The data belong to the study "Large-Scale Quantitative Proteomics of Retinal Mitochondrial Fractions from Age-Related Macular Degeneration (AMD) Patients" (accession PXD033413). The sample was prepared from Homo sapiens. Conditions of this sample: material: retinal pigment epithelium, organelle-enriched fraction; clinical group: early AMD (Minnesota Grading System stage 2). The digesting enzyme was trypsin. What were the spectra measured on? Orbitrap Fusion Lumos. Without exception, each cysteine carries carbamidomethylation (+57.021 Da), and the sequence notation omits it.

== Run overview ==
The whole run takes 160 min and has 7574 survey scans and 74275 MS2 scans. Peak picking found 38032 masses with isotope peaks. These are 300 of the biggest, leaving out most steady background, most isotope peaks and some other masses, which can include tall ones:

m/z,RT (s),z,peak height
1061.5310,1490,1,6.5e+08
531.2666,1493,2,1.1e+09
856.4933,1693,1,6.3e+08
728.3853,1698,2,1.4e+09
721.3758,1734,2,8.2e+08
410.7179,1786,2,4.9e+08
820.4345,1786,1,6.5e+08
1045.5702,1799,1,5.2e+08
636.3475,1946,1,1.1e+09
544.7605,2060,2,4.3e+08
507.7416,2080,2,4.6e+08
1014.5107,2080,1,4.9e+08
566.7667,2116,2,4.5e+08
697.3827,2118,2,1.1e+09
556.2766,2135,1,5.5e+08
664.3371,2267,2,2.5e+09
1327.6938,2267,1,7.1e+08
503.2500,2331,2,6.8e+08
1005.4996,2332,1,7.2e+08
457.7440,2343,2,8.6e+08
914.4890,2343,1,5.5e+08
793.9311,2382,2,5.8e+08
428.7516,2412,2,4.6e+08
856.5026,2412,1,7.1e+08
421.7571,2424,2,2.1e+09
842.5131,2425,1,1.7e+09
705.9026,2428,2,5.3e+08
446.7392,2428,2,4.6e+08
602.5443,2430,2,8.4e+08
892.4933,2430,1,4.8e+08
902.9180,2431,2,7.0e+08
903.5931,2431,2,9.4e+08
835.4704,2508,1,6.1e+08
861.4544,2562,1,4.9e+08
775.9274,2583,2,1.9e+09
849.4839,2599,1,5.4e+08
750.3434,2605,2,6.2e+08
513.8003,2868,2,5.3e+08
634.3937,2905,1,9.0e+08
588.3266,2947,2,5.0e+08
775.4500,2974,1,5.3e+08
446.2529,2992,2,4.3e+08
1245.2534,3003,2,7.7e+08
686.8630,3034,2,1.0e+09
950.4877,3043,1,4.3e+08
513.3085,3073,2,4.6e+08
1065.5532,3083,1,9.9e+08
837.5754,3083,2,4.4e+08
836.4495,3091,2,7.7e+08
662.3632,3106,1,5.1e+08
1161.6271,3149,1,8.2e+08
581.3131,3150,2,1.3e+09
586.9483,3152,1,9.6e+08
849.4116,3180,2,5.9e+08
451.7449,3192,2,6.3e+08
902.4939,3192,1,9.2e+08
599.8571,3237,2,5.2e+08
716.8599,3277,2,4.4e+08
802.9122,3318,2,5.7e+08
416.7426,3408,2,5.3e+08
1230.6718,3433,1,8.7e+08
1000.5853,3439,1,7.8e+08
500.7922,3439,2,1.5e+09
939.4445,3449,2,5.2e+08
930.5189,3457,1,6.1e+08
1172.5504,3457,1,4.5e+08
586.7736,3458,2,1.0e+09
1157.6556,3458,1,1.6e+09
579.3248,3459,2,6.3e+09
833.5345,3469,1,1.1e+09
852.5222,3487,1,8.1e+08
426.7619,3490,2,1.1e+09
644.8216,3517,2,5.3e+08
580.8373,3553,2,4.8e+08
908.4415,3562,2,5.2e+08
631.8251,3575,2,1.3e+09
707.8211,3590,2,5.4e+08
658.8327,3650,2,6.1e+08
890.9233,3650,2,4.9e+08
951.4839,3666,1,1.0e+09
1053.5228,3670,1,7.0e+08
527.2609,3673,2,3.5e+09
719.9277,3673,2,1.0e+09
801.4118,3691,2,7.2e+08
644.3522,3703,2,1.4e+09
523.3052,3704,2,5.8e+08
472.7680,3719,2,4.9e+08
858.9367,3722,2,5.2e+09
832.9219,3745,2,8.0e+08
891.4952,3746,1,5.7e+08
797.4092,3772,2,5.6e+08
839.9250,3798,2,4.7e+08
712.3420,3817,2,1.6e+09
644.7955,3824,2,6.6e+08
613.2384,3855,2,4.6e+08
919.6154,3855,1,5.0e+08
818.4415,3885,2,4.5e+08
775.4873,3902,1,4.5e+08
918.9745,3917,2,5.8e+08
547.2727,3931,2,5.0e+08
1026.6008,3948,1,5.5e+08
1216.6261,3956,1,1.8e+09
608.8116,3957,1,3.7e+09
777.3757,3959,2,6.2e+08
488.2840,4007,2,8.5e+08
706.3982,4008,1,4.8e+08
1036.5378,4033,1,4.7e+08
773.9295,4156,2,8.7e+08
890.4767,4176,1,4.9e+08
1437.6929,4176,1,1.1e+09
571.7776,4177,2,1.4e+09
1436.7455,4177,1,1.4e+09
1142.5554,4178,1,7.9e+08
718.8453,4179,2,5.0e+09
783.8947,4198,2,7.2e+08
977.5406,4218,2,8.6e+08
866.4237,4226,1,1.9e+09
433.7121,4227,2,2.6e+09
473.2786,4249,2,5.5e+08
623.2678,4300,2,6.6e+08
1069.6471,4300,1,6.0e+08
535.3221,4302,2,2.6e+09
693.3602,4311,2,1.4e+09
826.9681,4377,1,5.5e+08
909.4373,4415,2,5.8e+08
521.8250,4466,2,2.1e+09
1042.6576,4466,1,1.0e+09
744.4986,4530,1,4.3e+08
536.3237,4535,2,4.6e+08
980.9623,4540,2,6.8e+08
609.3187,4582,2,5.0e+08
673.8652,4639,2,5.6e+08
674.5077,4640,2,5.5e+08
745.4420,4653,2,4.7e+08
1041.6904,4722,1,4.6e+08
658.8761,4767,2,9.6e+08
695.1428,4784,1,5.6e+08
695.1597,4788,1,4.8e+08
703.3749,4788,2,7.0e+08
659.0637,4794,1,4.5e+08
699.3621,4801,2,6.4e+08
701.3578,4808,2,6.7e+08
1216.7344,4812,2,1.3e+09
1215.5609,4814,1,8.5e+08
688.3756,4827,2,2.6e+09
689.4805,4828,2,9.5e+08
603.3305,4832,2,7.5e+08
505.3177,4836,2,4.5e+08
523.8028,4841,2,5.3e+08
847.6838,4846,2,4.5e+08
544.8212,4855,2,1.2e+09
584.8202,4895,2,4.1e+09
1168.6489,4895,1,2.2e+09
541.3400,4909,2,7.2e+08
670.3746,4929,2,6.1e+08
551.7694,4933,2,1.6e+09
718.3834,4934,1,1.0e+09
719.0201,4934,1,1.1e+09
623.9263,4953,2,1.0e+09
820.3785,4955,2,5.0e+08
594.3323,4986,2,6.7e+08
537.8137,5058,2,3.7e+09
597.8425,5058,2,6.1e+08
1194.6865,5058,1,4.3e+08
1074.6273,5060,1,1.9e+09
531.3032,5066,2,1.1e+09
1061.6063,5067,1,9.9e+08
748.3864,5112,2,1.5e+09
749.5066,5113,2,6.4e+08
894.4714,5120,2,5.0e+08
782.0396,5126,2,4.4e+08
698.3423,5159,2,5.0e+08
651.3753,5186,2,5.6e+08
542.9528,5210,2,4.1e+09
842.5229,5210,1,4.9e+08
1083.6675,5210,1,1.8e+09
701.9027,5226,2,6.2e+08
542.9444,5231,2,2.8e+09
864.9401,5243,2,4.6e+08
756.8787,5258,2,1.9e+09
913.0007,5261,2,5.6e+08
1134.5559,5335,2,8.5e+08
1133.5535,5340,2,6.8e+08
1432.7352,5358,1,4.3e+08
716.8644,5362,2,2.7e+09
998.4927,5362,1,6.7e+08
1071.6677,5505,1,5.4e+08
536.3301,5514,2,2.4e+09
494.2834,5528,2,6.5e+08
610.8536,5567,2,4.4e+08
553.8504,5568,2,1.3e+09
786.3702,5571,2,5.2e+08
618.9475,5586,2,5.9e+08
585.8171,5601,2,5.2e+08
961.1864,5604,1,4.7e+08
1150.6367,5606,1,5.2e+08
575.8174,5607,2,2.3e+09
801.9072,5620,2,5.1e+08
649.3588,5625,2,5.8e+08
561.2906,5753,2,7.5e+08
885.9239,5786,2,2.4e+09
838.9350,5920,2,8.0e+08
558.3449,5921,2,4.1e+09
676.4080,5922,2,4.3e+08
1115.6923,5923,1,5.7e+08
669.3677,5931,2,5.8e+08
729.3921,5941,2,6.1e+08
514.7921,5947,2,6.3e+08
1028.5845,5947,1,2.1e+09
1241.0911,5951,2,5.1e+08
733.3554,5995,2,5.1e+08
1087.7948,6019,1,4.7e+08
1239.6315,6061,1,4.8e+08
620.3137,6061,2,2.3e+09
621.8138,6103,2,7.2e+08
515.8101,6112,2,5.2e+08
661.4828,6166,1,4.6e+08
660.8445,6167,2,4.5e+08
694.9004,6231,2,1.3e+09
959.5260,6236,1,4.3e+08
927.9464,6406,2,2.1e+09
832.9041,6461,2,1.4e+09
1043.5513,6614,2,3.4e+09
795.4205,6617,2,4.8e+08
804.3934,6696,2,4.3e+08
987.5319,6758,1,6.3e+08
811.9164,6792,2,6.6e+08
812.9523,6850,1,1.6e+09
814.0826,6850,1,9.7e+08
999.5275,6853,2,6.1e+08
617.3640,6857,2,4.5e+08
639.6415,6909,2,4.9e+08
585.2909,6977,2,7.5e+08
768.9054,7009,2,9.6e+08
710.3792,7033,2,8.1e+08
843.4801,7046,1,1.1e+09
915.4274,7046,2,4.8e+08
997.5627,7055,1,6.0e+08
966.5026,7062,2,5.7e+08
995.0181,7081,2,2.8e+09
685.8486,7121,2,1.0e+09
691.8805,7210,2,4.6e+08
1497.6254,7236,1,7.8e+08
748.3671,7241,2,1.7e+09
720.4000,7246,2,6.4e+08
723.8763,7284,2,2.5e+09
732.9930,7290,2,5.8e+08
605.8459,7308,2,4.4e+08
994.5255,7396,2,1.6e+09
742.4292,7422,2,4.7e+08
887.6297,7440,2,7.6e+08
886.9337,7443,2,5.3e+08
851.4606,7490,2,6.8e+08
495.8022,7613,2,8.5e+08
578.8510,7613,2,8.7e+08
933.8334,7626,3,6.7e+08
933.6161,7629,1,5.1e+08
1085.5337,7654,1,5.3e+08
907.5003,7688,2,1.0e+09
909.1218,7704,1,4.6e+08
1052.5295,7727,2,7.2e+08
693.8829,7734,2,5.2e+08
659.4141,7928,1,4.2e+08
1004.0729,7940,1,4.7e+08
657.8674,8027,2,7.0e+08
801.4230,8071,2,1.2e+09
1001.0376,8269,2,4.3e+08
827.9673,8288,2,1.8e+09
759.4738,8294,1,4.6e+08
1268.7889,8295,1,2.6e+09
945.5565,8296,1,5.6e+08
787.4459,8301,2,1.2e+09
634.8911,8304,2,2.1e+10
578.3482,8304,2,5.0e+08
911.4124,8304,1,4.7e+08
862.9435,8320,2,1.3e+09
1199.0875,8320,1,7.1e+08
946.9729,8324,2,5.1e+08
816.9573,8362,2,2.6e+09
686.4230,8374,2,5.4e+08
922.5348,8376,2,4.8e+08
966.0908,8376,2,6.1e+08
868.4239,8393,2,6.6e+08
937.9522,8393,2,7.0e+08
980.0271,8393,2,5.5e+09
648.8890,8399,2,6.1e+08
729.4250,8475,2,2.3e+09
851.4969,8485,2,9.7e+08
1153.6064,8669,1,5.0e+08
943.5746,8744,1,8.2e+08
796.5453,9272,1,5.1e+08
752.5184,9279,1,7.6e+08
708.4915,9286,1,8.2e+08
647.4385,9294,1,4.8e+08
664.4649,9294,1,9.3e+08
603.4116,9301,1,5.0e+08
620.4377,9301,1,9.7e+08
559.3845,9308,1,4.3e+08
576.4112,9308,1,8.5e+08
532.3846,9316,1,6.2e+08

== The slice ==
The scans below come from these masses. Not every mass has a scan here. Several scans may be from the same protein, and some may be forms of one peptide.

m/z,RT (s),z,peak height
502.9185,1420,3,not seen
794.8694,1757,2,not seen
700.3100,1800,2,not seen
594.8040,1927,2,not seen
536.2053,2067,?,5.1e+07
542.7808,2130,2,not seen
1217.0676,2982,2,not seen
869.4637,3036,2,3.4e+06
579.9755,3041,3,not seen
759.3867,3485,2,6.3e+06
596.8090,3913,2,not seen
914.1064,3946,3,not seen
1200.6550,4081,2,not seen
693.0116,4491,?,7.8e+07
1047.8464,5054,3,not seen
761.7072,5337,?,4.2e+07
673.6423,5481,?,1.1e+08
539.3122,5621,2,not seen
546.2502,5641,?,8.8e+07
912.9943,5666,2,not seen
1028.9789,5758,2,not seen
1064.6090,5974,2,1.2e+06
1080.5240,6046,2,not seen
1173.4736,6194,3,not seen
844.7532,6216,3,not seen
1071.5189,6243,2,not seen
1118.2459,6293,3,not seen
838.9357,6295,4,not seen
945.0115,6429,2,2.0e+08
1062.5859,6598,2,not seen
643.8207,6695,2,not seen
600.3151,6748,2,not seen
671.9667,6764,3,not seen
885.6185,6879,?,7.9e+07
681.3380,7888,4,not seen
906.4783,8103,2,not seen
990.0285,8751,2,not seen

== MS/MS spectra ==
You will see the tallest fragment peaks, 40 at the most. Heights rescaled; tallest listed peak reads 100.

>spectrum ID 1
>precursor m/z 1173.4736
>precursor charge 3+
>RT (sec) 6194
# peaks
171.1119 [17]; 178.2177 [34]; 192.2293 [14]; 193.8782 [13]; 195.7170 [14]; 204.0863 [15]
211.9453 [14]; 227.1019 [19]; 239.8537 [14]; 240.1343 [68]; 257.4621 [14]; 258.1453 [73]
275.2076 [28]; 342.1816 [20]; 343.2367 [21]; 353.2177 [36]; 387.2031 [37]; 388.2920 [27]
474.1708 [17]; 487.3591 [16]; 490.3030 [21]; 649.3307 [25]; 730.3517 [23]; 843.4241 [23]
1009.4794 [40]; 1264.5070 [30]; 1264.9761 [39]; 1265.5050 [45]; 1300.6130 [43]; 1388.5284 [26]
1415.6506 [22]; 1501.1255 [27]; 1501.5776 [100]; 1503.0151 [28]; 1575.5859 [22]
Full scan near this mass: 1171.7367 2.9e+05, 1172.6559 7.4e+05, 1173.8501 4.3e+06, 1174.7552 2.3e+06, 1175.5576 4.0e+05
Annotated peaks:
  258.15 b3+
  240.13 b3-H2O+
  1300.61 y10+
  1009.48 y8+
  353.22 b4-H2O+
  1264.51 y20++
  275.21 y2+
  388.29 y3+
  1415.65 y11+
  171.11 b2+
  487.36 y4+
Peptide: GLSLFPESCPDFCCGTCDDQYCCSDVLKK
ID confidence: high, 90%

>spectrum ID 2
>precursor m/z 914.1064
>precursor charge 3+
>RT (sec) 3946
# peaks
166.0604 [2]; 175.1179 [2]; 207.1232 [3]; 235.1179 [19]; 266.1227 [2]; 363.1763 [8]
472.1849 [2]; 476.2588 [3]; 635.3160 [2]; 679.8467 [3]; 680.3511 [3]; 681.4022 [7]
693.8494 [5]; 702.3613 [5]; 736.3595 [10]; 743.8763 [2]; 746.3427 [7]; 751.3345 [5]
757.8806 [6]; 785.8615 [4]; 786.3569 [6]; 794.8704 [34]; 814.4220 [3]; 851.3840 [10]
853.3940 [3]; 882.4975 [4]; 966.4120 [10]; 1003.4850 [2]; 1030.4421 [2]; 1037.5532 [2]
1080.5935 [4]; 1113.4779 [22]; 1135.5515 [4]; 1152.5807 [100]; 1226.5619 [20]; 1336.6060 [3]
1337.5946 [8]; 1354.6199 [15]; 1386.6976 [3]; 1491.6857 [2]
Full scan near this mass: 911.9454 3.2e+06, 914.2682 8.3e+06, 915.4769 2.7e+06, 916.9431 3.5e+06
Annotated peaks:
  1152.58 b11+
  794.87 y14++
  1113.48 y10+
  1226.56 y11+
  235.12 internal-PH
  1354.62 y12+
  851.38 y8+
  966.41 y9+
  736.36 y7+
  363.18 internal-PHQ
  1337.59 y12-NH3+
  746.34 y13++
  681.40 b6+
  757.88 b14++
  786.36 y14-NH3++
  693.85 b13++
  1135.55 b11-NH3+
  785.86 y14-H2O++
  207.12 internal-PH-CO
  814.42 b15++
  1336.61 y12-H2O+
  476.26 internal-PHQL
  1386.70 b13+
  266.12 internal-HQ
  1491.69 y13+
  472.18 internal-PGMAD
  175.12 y1+
  1037.55 b10+
Peptide: RIPVSQPGMADPHQLFDDTSSAQSR
ID confidence: very high, 99%

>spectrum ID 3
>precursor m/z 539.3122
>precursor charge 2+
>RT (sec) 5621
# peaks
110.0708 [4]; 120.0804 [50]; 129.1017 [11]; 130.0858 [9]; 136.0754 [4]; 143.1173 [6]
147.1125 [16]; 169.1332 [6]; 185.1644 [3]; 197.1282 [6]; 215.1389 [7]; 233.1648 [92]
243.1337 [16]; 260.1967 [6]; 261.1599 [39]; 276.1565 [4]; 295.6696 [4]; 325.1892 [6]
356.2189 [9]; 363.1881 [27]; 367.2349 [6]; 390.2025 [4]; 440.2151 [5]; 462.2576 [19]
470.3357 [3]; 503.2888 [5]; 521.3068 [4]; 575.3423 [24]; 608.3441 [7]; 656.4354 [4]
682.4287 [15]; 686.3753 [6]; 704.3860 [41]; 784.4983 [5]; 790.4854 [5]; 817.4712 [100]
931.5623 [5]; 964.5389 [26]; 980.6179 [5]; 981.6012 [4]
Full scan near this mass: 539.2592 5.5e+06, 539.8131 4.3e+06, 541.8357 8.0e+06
Annotated peaks:
  817.47 y7+
  233.16 a2+
  120.08 immonium F
  704.39 y6+
  261.16 b2+
  363.19 y3+
  964.54 y8+
  575.34 y5+
  462.26 y4+
  147.11 y1+
  243.13 internal-LE
  129.10 y1-H2O+
  356.22 internal-LEI
  130.09 y1-NH3+
  215.14 internal-LE-CO
  686.38 y6-H2O+
  503.29 b4+
  276.16 y2+
  390.20 internal-FLE
Peptide: LFLEIVSEK
ID confidence: very high, 99%

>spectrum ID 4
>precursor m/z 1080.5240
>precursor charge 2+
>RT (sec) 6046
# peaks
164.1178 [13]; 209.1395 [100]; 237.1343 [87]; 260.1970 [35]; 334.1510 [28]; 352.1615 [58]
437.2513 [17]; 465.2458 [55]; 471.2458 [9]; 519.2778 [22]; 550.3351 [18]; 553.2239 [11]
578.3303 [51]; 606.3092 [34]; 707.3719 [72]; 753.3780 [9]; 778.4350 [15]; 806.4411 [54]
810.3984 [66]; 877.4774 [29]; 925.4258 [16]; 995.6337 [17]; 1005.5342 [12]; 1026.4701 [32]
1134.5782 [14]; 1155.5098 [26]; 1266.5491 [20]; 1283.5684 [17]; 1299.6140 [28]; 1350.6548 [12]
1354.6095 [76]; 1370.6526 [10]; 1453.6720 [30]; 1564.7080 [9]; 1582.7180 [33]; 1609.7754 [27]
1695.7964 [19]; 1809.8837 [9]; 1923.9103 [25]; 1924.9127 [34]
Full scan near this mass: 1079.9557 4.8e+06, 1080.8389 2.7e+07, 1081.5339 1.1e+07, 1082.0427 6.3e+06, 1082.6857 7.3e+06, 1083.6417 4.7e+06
Annotated peaks:
  209.14 a2+
  237.13 b2+
  1354.61 y13+
  707.37 b6+
  810.40 y8+
  352.16 b3+
  465.25 b4+
  806.44 b7+
  578.33 b5+
  260.20 y2+
  606.31 y6+
  1924.91 y18+ isotope
  1582.72 y15+
  1026.47 y10+
  1453.67 y14+
  877.48 b8+
  334.15 b3-H2O+
  1155.51 y11+
  1923.91 y18+
  519.28 y5+
  1266.55 y12-NH3+
  1695.80 y16+
  550.34 a5+
  1283.57 y12+
  437.25 a4+
  925.43 y9+
  1134.58 b10+
  1005.53 b9+
  1350.65 b12+
  1564.71 y15-H2O+
  471.25 internal-DLLE
  753.38 y7+
Peptide: HVDLLEVAQETDGFSGSDLK
ID confidence: very high, 99%

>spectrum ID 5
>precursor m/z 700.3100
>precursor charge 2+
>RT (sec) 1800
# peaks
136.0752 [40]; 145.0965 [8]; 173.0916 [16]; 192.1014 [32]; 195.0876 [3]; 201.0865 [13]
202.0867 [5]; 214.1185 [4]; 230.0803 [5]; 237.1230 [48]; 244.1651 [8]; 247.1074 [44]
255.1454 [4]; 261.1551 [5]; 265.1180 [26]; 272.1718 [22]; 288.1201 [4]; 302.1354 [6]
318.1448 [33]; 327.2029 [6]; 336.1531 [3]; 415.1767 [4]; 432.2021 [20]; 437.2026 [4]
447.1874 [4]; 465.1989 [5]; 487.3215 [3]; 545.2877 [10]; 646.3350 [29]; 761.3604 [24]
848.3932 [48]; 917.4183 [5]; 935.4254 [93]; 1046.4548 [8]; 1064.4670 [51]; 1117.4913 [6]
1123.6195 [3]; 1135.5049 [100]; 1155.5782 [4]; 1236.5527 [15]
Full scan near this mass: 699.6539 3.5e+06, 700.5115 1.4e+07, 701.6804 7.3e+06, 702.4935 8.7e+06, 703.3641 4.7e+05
Annotated peaks:
  1135.50 y10+
  935.43 y8+
  1064.47 y9+
  848.39 y7+
  237.12 a2+
  247.11 b2-H2O+
  136.08 immonium Y
  318.14 b3-H2O+
  646.34 y5+
  265.12 b2+
  761.36 y6+
  272.17 y2+
  432.20 y3+
  173.09 internal-TA
  1236.55 y11+
  201.09 internal-AE
  545.29 y4+
  1046.45 y9-H2O+
  145.10 internal-TA-CO
  302.14 internal-TAE
  1117.49 y10-H2O+
  465.20 b4+
  917.42 y8-H2O+
  288.12 internal-AES
  437.20 a4+
  255.15 y2-NH3+
  415.18 y3-NH3+
  447.19 b4-H2O+
  336.15 b3+
Peptide: YTAESSDTLCPR
ID confidence: very high, 99%

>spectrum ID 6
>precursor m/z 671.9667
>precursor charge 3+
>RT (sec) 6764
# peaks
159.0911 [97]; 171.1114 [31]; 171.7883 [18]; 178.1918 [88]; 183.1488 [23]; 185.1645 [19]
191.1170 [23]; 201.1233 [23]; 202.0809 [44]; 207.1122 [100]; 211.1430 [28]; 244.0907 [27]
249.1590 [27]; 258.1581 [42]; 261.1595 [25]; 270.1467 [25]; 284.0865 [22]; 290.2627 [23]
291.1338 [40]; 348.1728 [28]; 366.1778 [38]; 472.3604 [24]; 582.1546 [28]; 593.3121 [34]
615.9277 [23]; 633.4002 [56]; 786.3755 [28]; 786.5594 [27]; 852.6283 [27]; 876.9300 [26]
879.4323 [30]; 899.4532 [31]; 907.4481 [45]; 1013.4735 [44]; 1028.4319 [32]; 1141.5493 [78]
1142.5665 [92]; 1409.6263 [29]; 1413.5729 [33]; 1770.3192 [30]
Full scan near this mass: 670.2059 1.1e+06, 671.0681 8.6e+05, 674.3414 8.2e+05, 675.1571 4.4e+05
Annotated peaks: -
Peptide: unidentified

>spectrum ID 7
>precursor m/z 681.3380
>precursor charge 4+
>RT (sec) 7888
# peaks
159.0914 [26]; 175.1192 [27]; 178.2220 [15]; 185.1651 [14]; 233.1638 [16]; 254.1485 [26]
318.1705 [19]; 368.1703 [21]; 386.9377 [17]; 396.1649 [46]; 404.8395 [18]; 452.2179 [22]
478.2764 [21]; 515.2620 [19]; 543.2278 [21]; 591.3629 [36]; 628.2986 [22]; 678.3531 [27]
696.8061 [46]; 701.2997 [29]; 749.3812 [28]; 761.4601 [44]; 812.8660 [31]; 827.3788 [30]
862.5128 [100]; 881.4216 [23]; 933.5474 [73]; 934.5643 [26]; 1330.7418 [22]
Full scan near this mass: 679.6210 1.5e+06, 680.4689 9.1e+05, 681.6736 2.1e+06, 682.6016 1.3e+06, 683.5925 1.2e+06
Annotated peaks:
  862.51 y8+
  933.55 y9+
  696.81 b12++
  396.16 b3+
  761.46 y7+
  591.36 y5+
  701.30 b6+
  175.12 y1+
  159.09 immonium W
  254.15 internal-GVP
  1330.74 y12+
  478.28 y4+
  368.17 a3+
  543.23 b4+
Peptide: [Gln->pyro-Glu]-QFHFTGWPDHGVPYHATGLLGFVR
ID confidence: high, 90%

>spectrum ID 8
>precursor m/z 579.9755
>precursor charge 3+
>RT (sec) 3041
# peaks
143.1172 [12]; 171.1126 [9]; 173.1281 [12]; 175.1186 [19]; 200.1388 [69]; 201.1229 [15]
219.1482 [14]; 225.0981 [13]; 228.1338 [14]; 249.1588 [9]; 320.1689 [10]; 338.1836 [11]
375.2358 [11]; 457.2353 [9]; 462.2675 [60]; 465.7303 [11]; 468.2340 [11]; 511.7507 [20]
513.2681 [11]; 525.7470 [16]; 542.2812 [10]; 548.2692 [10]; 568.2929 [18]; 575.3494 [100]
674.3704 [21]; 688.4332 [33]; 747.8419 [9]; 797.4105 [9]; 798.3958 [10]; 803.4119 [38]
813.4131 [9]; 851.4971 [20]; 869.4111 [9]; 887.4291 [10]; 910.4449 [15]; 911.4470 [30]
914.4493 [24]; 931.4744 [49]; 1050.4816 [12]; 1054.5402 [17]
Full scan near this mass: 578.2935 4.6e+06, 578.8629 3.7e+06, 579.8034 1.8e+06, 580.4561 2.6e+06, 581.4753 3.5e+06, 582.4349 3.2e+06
Annotated peaks:
  575.35 y5+
  462.27 y4+
  688.43 y6+
  851.50 y7+
  175.12 y1+
  525.75 b8++
  201.12 b2+
  225.10 internal-SH
  173.13 a2+
  1050.48 b8+
  338.18 b3+
  513.27 y12+++
  375.24 y3+
  542.28 y13+++
  887.43 b7+
  320.17 b3-H2O+
  869.41 b7-H2O+
Peptide: ISHYEKEYILSSLR
ID confidence: very high, 99%

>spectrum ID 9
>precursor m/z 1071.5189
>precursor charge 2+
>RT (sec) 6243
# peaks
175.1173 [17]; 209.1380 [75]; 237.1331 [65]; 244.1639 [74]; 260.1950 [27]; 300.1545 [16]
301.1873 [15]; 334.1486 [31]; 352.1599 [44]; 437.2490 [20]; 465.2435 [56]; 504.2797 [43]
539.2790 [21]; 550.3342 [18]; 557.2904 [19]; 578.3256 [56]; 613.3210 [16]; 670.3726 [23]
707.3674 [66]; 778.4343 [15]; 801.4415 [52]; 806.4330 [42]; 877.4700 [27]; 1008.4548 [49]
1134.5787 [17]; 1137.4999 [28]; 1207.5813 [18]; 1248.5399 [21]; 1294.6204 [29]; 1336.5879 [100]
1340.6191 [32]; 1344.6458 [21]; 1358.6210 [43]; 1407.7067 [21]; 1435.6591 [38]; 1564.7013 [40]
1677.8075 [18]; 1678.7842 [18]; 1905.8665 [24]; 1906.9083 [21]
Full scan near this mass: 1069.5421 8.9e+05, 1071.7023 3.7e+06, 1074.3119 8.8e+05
Annotated peaks:
  1336.59 y13+
  209.14 a2+
  707.37 b6+
  237.13 b2+
  578.33 b5+
  465.24 b4+
  1008.45 y10+
  352.16 b3+
  806.43 b7+
  1564.70 y15+
  1435.66 y14+
  334.15 b3-H2O+
  1137.50 y11+
  877.47 b8+
  260.20 y2+
  1248.54 y12-NH3+
  437.25 a4+
  550.33 a5+
  1134.58 b10+
  300.15 internal-EVA
Peptide: HVDLLEVAQETD[Dehydrated]GFSGSDLK
ID confidence: very low, 30%
Other contenders: HVDLLEVAQETDGFSGSD[Dehydrated]LK, very low, 30%; HVDLLEVAQET[Dehydrated]DGFSGSDLK, very low, 10%; HVDLLEVAQETDGFS[Dehydrated]GSDLK, very low, 10%

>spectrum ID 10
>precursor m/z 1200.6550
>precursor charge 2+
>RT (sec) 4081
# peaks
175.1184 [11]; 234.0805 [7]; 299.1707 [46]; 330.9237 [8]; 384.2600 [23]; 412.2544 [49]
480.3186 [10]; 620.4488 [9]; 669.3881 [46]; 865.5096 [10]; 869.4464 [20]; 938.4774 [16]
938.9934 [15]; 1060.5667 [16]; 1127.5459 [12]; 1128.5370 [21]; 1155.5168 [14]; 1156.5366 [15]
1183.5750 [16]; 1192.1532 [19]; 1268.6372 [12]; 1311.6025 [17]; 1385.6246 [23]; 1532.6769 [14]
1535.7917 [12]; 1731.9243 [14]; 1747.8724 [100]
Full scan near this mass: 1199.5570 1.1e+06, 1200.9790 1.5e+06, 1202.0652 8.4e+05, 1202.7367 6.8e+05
Annotated peaks:
  1747.87 y15+
  412.25 b4+
  669.39 y5+
  299.17 b3+
  384.26 y3-NH3+
  938.48 y16++
  1183.58 y10+
  1731.92 b16+
  1535.79 y13+
  175.12 y1+
  865.51 b8+
Peptide: IANLLKPDKE[Dehydrated]IVQDGDHMIIR
ID confidence: very low, 20%
Other contenders: IANLLKPDKEIVQD[Dehydrated]GDHMIIR, very low, 10%; IANLLKPDKEIVQDGD[Dehydrated]HMIIR, very low, 10%

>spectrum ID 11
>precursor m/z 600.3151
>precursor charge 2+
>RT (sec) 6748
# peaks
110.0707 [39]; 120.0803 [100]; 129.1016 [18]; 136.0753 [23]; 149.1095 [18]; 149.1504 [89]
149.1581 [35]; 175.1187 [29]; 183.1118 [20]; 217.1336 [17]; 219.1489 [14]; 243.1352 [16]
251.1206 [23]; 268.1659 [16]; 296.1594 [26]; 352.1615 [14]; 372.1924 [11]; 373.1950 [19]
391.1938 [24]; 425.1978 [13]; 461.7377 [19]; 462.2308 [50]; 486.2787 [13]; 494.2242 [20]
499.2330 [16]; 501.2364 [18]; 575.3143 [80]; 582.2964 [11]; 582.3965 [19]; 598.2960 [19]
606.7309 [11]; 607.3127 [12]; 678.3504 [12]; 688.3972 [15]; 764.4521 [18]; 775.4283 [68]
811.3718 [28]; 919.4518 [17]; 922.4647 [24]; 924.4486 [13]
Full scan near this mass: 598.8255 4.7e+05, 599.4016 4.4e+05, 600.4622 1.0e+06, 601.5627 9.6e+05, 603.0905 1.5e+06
Annotated peaks:
  575.31 y5+
  775.43 y7+
  462.23 y4+
  175.12 y1+
  296.16 b3+
  391.19 y3+
  494.22 b5-H2O+
  268.17 a3+
  688.40 y6+
  425.20 b4+
  607.31 b6-H2O+
Peptide: [Gln->pyro-Glu]-QALESILASER
ID confidence: very high, 99%

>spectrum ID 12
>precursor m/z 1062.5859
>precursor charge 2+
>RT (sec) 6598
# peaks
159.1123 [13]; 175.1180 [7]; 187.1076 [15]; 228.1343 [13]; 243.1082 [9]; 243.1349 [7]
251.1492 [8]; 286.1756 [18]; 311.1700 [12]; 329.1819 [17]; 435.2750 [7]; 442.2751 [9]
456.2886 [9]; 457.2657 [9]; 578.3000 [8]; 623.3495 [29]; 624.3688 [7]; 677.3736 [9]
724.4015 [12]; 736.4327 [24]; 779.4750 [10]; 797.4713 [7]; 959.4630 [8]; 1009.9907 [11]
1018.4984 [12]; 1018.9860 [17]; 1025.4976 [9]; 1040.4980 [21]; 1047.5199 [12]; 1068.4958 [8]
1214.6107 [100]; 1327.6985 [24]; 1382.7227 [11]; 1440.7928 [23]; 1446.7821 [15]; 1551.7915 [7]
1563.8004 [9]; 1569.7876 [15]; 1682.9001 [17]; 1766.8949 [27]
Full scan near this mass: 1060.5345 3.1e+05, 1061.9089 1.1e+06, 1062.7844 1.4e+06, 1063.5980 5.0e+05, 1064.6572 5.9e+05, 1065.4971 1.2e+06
Annotated peaks:
  1214.61 y10+
  623.35 y5+
  1327.70 y11+
  736.43 y6+
  1440.79 y12+
  1682.90 y14+
  329.18 b3+
  228.13 b2+
  311.17 b3-H2O+
  779.48 b7-H2O+
  457.27 internal-TLLE
  251.15 internal-HL
  1551.79 y13-H2O+
  797.47 b7+
  243.13 internal-LE
Peptide: VQTLLELLPEHDLPEHLK
ID confidence: high, 90%

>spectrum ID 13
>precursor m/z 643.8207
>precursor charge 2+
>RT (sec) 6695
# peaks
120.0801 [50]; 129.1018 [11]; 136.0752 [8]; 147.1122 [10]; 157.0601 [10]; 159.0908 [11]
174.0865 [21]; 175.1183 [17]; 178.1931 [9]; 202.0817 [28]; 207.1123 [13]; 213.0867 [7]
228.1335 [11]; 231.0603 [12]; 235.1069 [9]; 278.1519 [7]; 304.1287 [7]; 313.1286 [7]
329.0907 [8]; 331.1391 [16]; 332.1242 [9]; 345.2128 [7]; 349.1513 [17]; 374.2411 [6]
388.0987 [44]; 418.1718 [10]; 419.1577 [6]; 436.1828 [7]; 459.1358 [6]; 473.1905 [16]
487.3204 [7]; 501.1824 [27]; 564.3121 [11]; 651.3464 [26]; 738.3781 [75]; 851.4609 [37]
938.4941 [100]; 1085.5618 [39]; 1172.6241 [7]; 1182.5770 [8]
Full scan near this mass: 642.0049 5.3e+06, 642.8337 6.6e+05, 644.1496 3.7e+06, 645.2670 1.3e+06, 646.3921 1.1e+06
Annotated peaks:
  938.49 y8+
  738.38 y6+
  120.08 immonium F
  1085.56 y9+
  851.46 y7+
  202.08 b2+
  651.35 y5+
  174.09 a2+
  175.12 y1+
  349.15 b3+
  331.14 b3-H2O+
  207.11 internal-SF-CO
  564.31 y4+
  418.17 b4-H2O+
  235.11 internal-SF
  332.12 b3-NH3+
  436.18 b4+
  419.16 b4-NH3+
Peptide: NSFSLSSFLER
ID confidence: very high, 99%

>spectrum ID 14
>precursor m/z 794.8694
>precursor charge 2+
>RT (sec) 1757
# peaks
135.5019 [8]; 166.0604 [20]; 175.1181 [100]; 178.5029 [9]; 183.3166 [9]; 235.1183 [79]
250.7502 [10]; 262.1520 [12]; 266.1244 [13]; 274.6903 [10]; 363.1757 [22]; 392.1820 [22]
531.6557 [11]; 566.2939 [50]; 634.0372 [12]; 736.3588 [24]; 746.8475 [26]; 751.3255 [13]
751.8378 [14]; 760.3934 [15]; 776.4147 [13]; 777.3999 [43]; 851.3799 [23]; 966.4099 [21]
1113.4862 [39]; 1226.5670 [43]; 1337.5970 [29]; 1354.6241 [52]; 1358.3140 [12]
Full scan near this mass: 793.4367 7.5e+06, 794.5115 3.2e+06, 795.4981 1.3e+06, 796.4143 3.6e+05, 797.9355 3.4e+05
Against scan 2, the neutral mass is about 1151.57 Da lighter. The peaks in common include that scan's y1+, y7+, y8+, y9+, y10+, y11+ and y12+. Moved by the same mass: that scan's b13+ to 235.12 (b2+ here).
Annotated peaks:
  175.12 y1+
  235.12 b2+
  1354.62 y12+
  1226.57 y11+
  1113.49 y10+
  1337.60 y12-NH3+
  736.36 y7+
  851.38 y8+
  363.18 b3+
  966.41 y9+
  266.12 internal-HQ
  262.15 y2+
Peptide: PHQLFDDTSSAQSR
ID confidence: very high, 99%

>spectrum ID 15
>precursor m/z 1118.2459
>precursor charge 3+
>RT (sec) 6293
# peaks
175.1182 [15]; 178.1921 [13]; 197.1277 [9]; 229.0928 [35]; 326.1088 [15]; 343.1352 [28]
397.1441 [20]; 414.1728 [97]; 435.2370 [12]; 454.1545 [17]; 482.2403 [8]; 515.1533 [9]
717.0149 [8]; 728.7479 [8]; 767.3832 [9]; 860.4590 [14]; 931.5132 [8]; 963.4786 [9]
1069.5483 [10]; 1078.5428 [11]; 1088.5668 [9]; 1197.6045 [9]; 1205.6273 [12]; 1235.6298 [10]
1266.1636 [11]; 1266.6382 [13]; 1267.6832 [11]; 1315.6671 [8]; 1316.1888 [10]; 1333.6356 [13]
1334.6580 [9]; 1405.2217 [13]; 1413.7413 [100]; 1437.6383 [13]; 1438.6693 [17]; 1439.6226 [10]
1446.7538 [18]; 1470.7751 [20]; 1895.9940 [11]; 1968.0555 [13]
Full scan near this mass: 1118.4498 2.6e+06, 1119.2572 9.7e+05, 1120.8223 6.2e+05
Annotated peaks:
  1413.74 y27++
  414.17 b4+
  229.09 b2+
  343.14 b3+
  397.14 b4-NH3+
  1446.75 y13+
  175.12 y1+
  326.11 b3-NH3+
  1405.22 y27-NH3++
  435.24 y3+
  1205.63 y11+
  1266.16 y24++
  1895.99 y17+
  1235.63 b25-NH3++
  197.13 internal-PV
  767.38 y6+
  1315.67 b13+
Peptide: NNNAIPVVGEGLHAAHQAILQQGGPVGFQPYR
ID confidence: high, 90%

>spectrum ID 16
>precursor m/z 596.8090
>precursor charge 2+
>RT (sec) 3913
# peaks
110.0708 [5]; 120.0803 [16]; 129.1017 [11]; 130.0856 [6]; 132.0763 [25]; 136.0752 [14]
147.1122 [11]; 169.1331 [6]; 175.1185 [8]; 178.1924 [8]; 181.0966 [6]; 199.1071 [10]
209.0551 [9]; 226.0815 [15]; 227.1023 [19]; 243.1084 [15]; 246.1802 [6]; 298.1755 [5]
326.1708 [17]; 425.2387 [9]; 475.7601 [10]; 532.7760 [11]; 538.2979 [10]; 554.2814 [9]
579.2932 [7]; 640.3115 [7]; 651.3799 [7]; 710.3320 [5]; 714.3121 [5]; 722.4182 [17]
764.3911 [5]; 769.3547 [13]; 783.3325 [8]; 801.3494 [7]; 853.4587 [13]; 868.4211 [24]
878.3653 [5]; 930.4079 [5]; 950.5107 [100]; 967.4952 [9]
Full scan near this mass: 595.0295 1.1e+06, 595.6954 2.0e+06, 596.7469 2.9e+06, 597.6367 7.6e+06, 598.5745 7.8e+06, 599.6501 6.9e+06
Annotated peaks:
  950.51 y8+
  722.42 y6+
  243.11 b2+
  226.08 b2-NH3+
  136.08 immonium Y
  853.46 y7+
  475.76 y8++
  538.30 y4+
  175.12 y1+
  651.38 y5+
Peptide: NQPMALSLYR
ID confidence: very high, 99%

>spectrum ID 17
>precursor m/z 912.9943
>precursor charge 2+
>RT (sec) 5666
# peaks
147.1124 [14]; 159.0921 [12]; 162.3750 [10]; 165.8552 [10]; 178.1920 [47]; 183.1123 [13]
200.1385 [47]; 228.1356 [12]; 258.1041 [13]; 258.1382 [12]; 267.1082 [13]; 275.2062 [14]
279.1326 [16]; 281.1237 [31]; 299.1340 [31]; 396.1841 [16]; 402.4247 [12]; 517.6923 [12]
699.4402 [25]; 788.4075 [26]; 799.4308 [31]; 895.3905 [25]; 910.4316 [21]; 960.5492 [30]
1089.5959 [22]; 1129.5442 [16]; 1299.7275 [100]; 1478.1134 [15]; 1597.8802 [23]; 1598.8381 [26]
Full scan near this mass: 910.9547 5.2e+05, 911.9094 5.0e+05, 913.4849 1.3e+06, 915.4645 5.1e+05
Annotated peaks:
  1299.73 y11+
  200.14 a2+
  799.43 y14++
  281.12 internal-PSN-H2O
  299.13 internal-PSN
  960.55 y8+
  699.44 y6+
  1597.88 y14+
  1089.60 y9+
  396.18 internal-PSNP
  275.21 y2+
  147.11 y1+
  228.14 b2+
Peptide: NLPSNPLEFNPDVLKK
ID confidence: high, 90%

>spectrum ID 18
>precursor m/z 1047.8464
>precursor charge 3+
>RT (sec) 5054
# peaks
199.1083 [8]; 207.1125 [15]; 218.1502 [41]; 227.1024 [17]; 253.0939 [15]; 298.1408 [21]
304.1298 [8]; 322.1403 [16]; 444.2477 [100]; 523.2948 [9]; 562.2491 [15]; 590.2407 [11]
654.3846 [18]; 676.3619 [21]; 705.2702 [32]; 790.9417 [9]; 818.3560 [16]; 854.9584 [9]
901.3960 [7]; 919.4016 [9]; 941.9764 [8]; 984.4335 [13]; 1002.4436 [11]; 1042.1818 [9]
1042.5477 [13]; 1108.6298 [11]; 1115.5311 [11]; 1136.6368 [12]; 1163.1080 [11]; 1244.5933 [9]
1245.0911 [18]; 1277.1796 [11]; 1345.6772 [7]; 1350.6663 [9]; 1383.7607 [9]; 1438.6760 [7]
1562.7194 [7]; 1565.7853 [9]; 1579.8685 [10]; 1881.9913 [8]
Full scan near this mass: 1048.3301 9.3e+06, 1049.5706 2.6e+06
Annotated peaks:
  444.25 y4+
  218.15 y2+
  705.27 b6+
  298.14 internal-PEA
  1245.09 b22++ isotope
  654.38 y6+
  227.10 internal-EP
  322.14 b3+
  818.36 b7+
  562.25 a5+
  207.11 a2+
  253.09 internal-HD
  1002.44 b9-H2O+
  1115.53 b10-H2O+
  590.24 b5+
  1579.87 y14+
  919.40 b8+
  1383.76 y12+
  1042.18 precursor-NH3+++
  854.96 y15++
  1244.59 b22++
  199.11 internal-EP-CO
  304.13 b3-H2O+
  901.40 b8-H2O+
Peptide: SFSMHDLTTIQGDEPVGQRPYQPLPEAK
ID confidence: high, 90%

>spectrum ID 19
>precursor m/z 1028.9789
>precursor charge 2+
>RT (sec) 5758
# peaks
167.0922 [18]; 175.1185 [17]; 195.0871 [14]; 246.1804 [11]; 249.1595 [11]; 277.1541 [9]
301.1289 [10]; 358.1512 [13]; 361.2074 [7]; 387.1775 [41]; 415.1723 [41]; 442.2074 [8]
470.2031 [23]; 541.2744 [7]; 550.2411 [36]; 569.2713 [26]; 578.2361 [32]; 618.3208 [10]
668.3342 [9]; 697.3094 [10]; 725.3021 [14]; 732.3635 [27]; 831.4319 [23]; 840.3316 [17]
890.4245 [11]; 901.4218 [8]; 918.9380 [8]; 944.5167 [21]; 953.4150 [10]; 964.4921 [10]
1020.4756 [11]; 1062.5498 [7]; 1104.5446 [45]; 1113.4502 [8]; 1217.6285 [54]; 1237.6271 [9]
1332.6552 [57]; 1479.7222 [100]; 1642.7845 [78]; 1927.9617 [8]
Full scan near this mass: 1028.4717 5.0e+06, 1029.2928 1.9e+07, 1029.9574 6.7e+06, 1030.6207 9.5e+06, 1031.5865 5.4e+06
Annotated peaks:
  1479.72 y12+
  1642.78 y13+
  1332.66 y11+
  1217.63 y10+
  1104.54 y9+
  415.17 b4+
  387.18 a4+
  550.24 a5+
  578.24 b5+
  732.36 y6+
  831.43 y7+
  944.52 y8+
  167.09 internal-GH-CO
  175.12 y1+
  840.33 b7+
  725.30 b6+
  195.09 internal-GH
  358.15 internal-YGH
  890.42 y14++
  1020.48 precursor-NH3++
  301.13 internal-HY
  618.32 y5+
  697.31 a6+
  953.42 b8+
  918.94 y15++
  1113.45 b9+
Peptide: GYGHYFDLCLVNSNLER
ID confidence: very high, 99%

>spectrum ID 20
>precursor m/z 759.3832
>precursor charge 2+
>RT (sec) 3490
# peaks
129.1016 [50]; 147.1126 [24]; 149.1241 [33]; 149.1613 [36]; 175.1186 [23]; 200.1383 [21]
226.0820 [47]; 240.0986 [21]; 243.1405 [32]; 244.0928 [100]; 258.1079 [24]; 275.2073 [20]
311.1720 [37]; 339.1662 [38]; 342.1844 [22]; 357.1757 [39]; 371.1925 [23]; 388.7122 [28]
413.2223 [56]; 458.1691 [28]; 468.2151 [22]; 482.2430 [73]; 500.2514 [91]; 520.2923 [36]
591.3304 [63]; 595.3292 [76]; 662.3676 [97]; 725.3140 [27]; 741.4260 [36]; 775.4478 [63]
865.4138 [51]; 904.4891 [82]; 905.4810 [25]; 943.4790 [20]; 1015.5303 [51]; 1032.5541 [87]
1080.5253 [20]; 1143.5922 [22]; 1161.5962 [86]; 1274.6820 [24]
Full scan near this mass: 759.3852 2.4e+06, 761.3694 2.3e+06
Annotated peaks:
  244.09 b2+
  662.37 y6+
  1032.55 y9+
  1161.60 y10+
  904.49 y8+
  591.33 y5+
  775.45 y7+
  1015.53 y9-NH3+
  129.10 y1-H2O+
  226.08 b2-H2O+
  357.18 b3+
  339.17 b3-H2O+
  520.29 y4+
  725.31 b6-H2O+
  1274.68 y11+
  147.11 y1+
  258.11 internal-EQ
  371.19 internal-LEQ
  468.22 b4-H2O+
  1143.59 y10-H2O+
  240.10 internal-EQ-H2O
  275.21 y2+
Peptide: ENLEQEIAAMNKK
ID confidence: very high, 99%

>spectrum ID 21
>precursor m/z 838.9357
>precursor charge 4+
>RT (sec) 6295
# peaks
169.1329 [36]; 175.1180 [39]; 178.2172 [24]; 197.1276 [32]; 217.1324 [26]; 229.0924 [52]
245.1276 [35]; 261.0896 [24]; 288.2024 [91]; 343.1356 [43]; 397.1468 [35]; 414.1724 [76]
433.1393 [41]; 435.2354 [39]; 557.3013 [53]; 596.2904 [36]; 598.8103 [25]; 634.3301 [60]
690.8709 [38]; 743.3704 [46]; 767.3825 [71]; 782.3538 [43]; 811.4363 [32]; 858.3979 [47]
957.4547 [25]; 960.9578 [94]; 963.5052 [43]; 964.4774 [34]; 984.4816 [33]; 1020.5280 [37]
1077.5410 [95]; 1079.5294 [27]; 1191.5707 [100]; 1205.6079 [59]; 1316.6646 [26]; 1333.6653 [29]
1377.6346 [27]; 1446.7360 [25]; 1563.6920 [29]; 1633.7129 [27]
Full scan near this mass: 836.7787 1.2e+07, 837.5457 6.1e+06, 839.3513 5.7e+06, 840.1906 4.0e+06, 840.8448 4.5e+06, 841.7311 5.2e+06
Same neutral mass as scan 15, at another charge and at about the same time. The peaks in common include scan 15's b2+, b3+, b4+, y1+, y3+, y6+, y11+ and y13+.
Annotated peaks:
  1077.54 y10+
  414.17 b4+
  767.38 y6+
  1205.61 y11+
  229.09 b2+
  343.14 b3+
  963.51 y8+
  435.24 y3+
  175.12 y1+
  1020.53 y9+
  397.15 b4-NH3+
  1333.67 y12+
  1446.74 y13+
Peptide: NNNAIPVVGEGLHAAHQAILQQGGPVGFQPYR
ID confidence: high, 90%

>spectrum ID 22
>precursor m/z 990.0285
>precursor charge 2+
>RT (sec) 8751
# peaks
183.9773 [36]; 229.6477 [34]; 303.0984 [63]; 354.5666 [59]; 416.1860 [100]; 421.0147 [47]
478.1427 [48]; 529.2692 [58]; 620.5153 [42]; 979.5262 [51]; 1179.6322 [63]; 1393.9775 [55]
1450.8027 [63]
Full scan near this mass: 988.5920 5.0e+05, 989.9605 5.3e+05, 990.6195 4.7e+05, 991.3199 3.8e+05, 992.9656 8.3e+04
Annotated peaks:
  416.19 b3+
  303.10 b2+
  1450.80 y14+
  1179.63 y11+
  529.27 b4+
  979.53 y9+
Peptide: [Acetyl]-MELLSALSLGELALSFSR
ID confidence: high, 90%

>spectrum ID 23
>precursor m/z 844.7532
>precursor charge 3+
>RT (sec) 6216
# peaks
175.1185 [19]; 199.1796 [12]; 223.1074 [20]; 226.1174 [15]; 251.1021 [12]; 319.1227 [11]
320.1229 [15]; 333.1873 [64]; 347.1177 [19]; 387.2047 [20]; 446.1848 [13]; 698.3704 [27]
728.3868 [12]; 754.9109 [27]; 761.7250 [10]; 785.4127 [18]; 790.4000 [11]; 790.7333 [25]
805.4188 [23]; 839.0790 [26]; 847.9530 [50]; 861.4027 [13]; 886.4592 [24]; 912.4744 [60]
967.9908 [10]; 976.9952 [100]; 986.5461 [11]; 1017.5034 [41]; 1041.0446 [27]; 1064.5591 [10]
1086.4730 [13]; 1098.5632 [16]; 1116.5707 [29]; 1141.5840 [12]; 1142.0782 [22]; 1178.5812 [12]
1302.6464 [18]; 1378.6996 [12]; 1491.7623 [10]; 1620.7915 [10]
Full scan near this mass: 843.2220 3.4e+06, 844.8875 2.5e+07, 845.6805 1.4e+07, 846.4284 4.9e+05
Annotated peaks:
  977.00 y16++
  333.19 y3+
  912.47 y15++
  847.95 y14++
  754.91 y13++
  1041.04 y17++
  698.37 y12++
  839.08 precursor-NH3+++
  790.73 y20+++ isotope
  805.42 y7+
  1142.08 y19++ isotope
  223.11 a2+
  387.20 internal-WIS
  175.12 y1+
  320.12 b3-H2O+
  251.10 b2+
  1141.58 y19++
  1378.70 y12-NH3+
  790.40 y20+++
  967.99 y16-H2O++
Peptide: YSSNKEEWISLAYRPFLDASR
ID confidence: very high, 99%

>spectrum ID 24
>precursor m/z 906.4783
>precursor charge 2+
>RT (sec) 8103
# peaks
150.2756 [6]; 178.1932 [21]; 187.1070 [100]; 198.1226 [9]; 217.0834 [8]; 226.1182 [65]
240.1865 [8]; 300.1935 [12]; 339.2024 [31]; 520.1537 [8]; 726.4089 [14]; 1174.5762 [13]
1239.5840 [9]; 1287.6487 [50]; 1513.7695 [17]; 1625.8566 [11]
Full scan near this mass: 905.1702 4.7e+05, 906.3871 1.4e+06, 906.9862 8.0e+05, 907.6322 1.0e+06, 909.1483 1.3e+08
Annotated peaks:
  187.11 y2+
  226.12 b2-NH3+
  1287.65 b12+
  339.20 internal-LPQ
  726.41 b7+
  1174.58 b11+
  300.19 y3+
  1625.86 b15+
Peptide: NKDGVLVDEFGLPQIPA
ID confidence: high, 90%

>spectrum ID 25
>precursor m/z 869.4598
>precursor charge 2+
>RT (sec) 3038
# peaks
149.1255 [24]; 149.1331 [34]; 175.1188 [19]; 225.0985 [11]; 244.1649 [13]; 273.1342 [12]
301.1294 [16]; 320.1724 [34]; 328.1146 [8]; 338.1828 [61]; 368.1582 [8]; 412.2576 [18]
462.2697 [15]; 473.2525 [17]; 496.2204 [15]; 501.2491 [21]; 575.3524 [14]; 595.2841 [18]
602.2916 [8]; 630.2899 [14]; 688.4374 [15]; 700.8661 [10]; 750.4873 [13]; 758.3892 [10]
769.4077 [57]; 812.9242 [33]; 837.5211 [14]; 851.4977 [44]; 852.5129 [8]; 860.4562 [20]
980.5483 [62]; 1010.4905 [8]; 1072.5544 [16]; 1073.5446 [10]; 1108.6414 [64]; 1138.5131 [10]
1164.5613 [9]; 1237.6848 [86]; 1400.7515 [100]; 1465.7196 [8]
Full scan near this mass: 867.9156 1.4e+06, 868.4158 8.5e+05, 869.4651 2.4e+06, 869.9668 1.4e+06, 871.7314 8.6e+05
The same neutral mass as scan 8, in a different charge state and at about the same time. Shared peaks include scan 8's b3+, y1+, y4+, y5+, y6+ and y7+.
Annotated peaks:
  1400.75 y11+
  1237.68 y10+
  1108.64 y9+
  980.55 y8+
  338.18 b3+
  769.41 y12++
  851.50 y7+
  320.17 b3-H2O+
  812.92 y13++
  501.25 b4+
  860.46 precursor-H2O++
  175.12 y1+
  473.25 a4+
  301.13 internal-HY
  462.27 y4+
  688.44 y6+
  575.35 y5+
  630.29 b5+
  273.13 internal-HY-CO
  225.10 internal-SH
  758.39 b6+
  602.29 a5+
Peptide: ISHYEKEYILSSLR
ID confidence: very high, 99%

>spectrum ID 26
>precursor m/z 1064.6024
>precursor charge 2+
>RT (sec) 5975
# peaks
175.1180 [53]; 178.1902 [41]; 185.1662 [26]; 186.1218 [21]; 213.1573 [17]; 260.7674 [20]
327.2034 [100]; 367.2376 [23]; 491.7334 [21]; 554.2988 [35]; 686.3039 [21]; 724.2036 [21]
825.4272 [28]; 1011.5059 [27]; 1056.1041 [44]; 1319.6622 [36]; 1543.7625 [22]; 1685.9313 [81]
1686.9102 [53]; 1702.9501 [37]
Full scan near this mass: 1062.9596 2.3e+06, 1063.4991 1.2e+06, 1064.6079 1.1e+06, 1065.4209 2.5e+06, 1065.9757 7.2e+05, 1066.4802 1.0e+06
Annotated peaks:
  327.20 b3+
  1685.93 y15-NH3+
  175.12 y1+
  1056.10 precursor-NH3++
  1702.95 y15+
  1319.66 y11-NH3+
  825.43 y6+
  185.17 a2+
  367.24 internal-VPVA
  213.16 b2+
Peptide: VLNVPVAVIAGNRPNYLYR
ID confidence: high, 90%

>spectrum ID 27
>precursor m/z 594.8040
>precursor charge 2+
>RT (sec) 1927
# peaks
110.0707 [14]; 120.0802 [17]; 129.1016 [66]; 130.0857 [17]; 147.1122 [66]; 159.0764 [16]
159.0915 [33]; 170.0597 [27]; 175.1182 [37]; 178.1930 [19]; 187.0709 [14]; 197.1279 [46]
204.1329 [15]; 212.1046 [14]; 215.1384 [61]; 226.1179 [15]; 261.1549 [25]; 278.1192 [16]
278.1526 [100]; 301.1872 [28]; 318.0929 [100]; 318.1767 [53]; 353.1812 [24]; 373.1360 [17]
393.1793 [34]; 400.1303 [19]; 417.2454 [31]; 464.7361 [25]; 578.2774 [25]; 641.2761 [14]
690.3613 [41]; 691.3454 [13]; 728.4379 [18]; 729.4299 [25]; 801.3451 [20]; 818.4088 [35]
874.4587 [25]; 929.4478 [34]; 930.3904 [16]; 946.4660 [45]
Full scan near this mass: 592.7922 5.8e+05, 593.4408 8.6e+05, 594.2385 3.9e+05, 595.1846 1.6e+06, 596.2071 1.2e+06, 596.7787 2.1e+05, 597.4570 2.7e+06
Annotated peaks:
  147.11 y1+
  129.10 y1-H2O+
  215.14 a2+
  318.18 y3+
  946.47 y8+
  690.36 y6+
  818.41 y7+
  929.45 y8-NH3+
  417.25 y4+
  261.15 y2+
  353.18 b3-H2O+
  130.09 y1-NH3+
  641.28 b5-H2O+
Peptide: EIQQCLVGNK
ID confidence: very high, 99%

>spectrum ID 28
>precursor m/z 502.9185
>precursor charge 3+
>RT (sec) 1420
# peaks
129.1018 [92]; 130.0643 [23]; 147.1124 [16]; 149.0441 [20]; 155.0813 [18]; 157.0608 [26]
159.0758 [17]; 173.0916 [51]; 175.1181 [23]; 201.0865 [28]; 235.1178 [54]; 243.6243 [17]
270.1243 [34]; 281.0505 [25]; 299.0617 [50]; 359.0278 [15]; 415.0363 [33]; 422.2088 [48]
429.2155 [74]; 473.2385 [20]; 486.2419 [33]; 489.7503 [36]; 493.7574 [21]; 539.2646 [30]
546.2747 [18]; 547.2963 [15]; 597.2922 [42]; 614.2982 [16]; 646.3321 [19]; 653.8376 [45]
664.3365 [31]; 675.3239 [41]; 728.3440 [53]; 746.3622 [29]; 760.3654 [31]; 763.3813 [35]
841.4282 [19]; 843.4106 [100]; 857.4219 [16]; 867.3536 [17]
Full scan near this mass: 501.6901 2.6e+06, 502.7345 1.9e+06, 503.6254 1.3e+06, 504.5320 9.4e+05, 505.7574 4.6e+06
Annotated peaks:
  843.41 y7+
  728.34 y6-H2O+
  173.09 a2+
  422.21 y7++
  653.84 y11++
  675.32 y5+
  664.34 b6+
  539.26 y9++
  746.36 y6+
  201.09 b2+
  175.12 y1+
  646.33 b6-H2O+
  546.27 y4+
Peptide: AETKPHPAEGQWR
ID confidence: very high, 99%

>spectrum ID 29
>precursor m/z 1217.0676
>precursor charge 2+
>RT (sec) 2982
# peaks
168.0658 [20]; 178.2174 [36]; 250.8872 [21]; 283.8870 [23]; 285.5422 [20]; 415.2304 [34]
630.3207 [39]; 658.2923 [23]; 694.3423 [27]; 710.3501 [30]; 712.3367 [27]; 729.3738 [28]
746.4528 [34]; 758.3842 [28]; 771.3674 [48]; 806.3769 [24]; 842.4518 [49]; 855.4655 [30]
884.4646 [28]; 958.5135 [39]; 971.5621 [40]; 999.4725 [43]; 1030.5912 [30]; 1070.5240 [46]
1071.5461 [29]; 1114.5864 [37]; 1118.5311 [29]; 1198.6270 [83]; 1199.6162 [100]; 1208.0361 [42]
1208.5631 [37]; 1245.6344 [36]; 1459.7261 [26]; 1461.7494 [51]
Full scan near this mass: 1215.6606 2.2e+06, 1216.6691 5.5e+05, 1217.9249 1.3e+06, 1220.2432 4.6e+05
Annotated peaks:
  771.37 y15-H2O++
  630.32 b6+
  958.51 y10+
  1114.59 y12+
  1208.56 precursor-NH3++
  1245.63 y13+
  415.23 y5+
  758.38 y8+
Peptide: PTSESKEDQWMGVTVQSQGPGGK
ID confidence: high, 90%

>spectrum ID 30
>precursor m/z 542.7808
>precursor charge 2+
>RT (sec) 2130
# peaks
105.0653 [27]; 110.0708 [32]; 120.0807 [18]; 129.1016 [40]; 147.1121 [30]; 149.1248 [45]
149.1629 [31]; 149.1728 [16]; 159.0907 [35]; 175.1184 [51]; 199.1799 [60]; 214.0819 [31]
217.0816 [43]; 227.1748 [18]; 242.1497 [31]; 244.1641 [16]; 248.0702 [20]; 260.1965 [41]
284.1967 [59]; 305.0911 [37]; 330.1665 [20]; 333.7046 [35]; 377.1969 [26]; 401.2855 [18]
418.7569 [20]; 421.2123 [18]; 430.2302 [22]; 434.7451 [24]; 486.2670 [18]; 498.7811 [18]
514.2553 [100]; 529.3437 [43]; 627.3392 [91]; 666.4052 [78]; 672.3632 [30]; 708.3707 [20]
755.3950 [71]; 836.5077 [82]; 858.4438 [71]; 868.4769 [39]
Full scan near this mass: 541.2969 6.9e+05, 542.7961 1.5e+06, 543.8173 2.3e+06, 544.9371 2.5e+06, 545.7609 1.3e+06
Annotated peaks:
  514.26 y4+
  627.34 y5+
  755.40 y6+
  175.12 y1+
  217.08 b2+
  868.48 y7+
  110.07 immonium H
  377.20 y3+
  434.75 y7++
  330.17 b3+
  708.37 b6+
Peptide: TDLQLHMAR
ID confidence: very high, 99%
Looks chimeric with: SCGLHQLLR, charge 2, m/z 542.29; its peaks: b2+ 248.07, b3+ 305.09, y3+ 401.29, y4+ 529.34, y5+ 666.41, y7+ 836.51

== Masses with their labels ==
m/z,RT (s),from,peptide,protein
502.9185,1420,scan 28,AETKPHPAEGQWR,TAPBPL
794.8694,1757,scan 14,PHQLFDDTSSAQSR,YIF1B
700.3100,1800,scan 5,YTAESSDTLCPR,IARS2
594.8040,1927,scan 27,EIQQCLVGNK,SNX25
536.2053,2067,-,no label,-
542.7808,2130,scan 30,TDLQLHMAR,SNX25
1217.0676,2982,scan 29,PTSESKEDQWMGVTVQSQGPGGK,ITGA6
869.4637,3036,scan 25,ISHYEKEYILSSLR,SLC17A5
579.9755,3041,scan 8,ISHYEKEYILSSLR,SLC17A5
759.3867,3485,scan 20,ENLEQEIAAMNKK,MFN2
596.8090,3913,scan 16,NQPMALSLYR,VPS16
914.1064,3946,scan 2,RIPVSQPGMADPHQLFDDTSSAQSR,YIF1B
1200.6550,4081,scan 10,IANLLKPDKE[Dehydrated]IVQDGDHMIIR (only a guess),"RBP1, if the peptide is right"
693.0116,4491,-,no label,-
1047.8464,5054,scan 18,SFSMHDLTTIQGDEPVGQRPYQPLPEAK,REEP3
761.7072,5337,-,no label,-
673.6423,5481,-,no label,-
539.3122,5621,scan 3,LFLEIVSEK,ABHD6
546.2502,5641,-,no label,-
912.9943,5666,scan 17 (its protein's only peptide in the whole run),NLPSNPLEFNPDVLKK,ESYT2 (rests on one peptide)
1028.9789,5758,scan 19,GYGHYFDLCLVNSNLER,MPP2
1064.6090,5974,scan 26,VLNVPVAVIAGNRPNYLYR,POMGNT1
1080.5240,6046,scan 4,HVDLLEVAQETDGFSGSDLK,ATAD1
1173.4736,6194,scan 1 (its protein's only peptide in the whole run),GLSLFPESCPDFCCGTCDDQYCCSDVLKK,SHISA5 (rests on one peptide)
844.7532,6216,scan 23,YSSNKEEWISLAYRPFLDASR,ALG9
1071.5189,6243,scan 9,HVDLLEVAQETD[Dehydrated]GFSGSDLK (only a guess),"ATAD1, if the peptide is right"
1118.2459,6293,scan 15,NNNAIPVVGEGLHAAHQAILQQGGPVGFQPYR,MARCHF6
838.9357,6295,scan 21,NNNAIPVVGEGLHAAHQAILQQGGPVGFQPYR,MARCHF6
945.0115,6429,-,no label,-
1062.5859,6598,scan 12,VQTLLELLPEHDLPEHLK,ST3GAL5
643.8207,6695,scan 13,NSFSLSSFLER,SNX25
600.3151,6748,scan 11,[Gln->pyro-Glu]-QALESILASER,RAB3GAP2
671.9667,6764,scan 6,no label,-
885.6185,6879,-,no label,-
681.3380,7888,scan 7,[Gln->pyro-Glu]-QFHFTGWPDHGVPYHATGLLGFVR,PTPRM
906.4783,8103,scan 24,NKDGVLVDEFGLPQIPA,CHMP5
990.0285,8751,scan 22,[Acetyl]-MELLSALSLGELALSFSR,TMEM38A

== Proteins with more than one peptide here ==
- Scans 2 and 14: 2 peptides of Protein YIF1B (YIF1B, Q5BJH7). These scans cover residues 24-48 of its 314 residues.
- Scans 13, 27 and 30: 3 peptides of Sorting nexin-25 (SNX25, Q9H3E2). These scans cover residues 358-367, 491-499 and 638-648 of its 840 residues.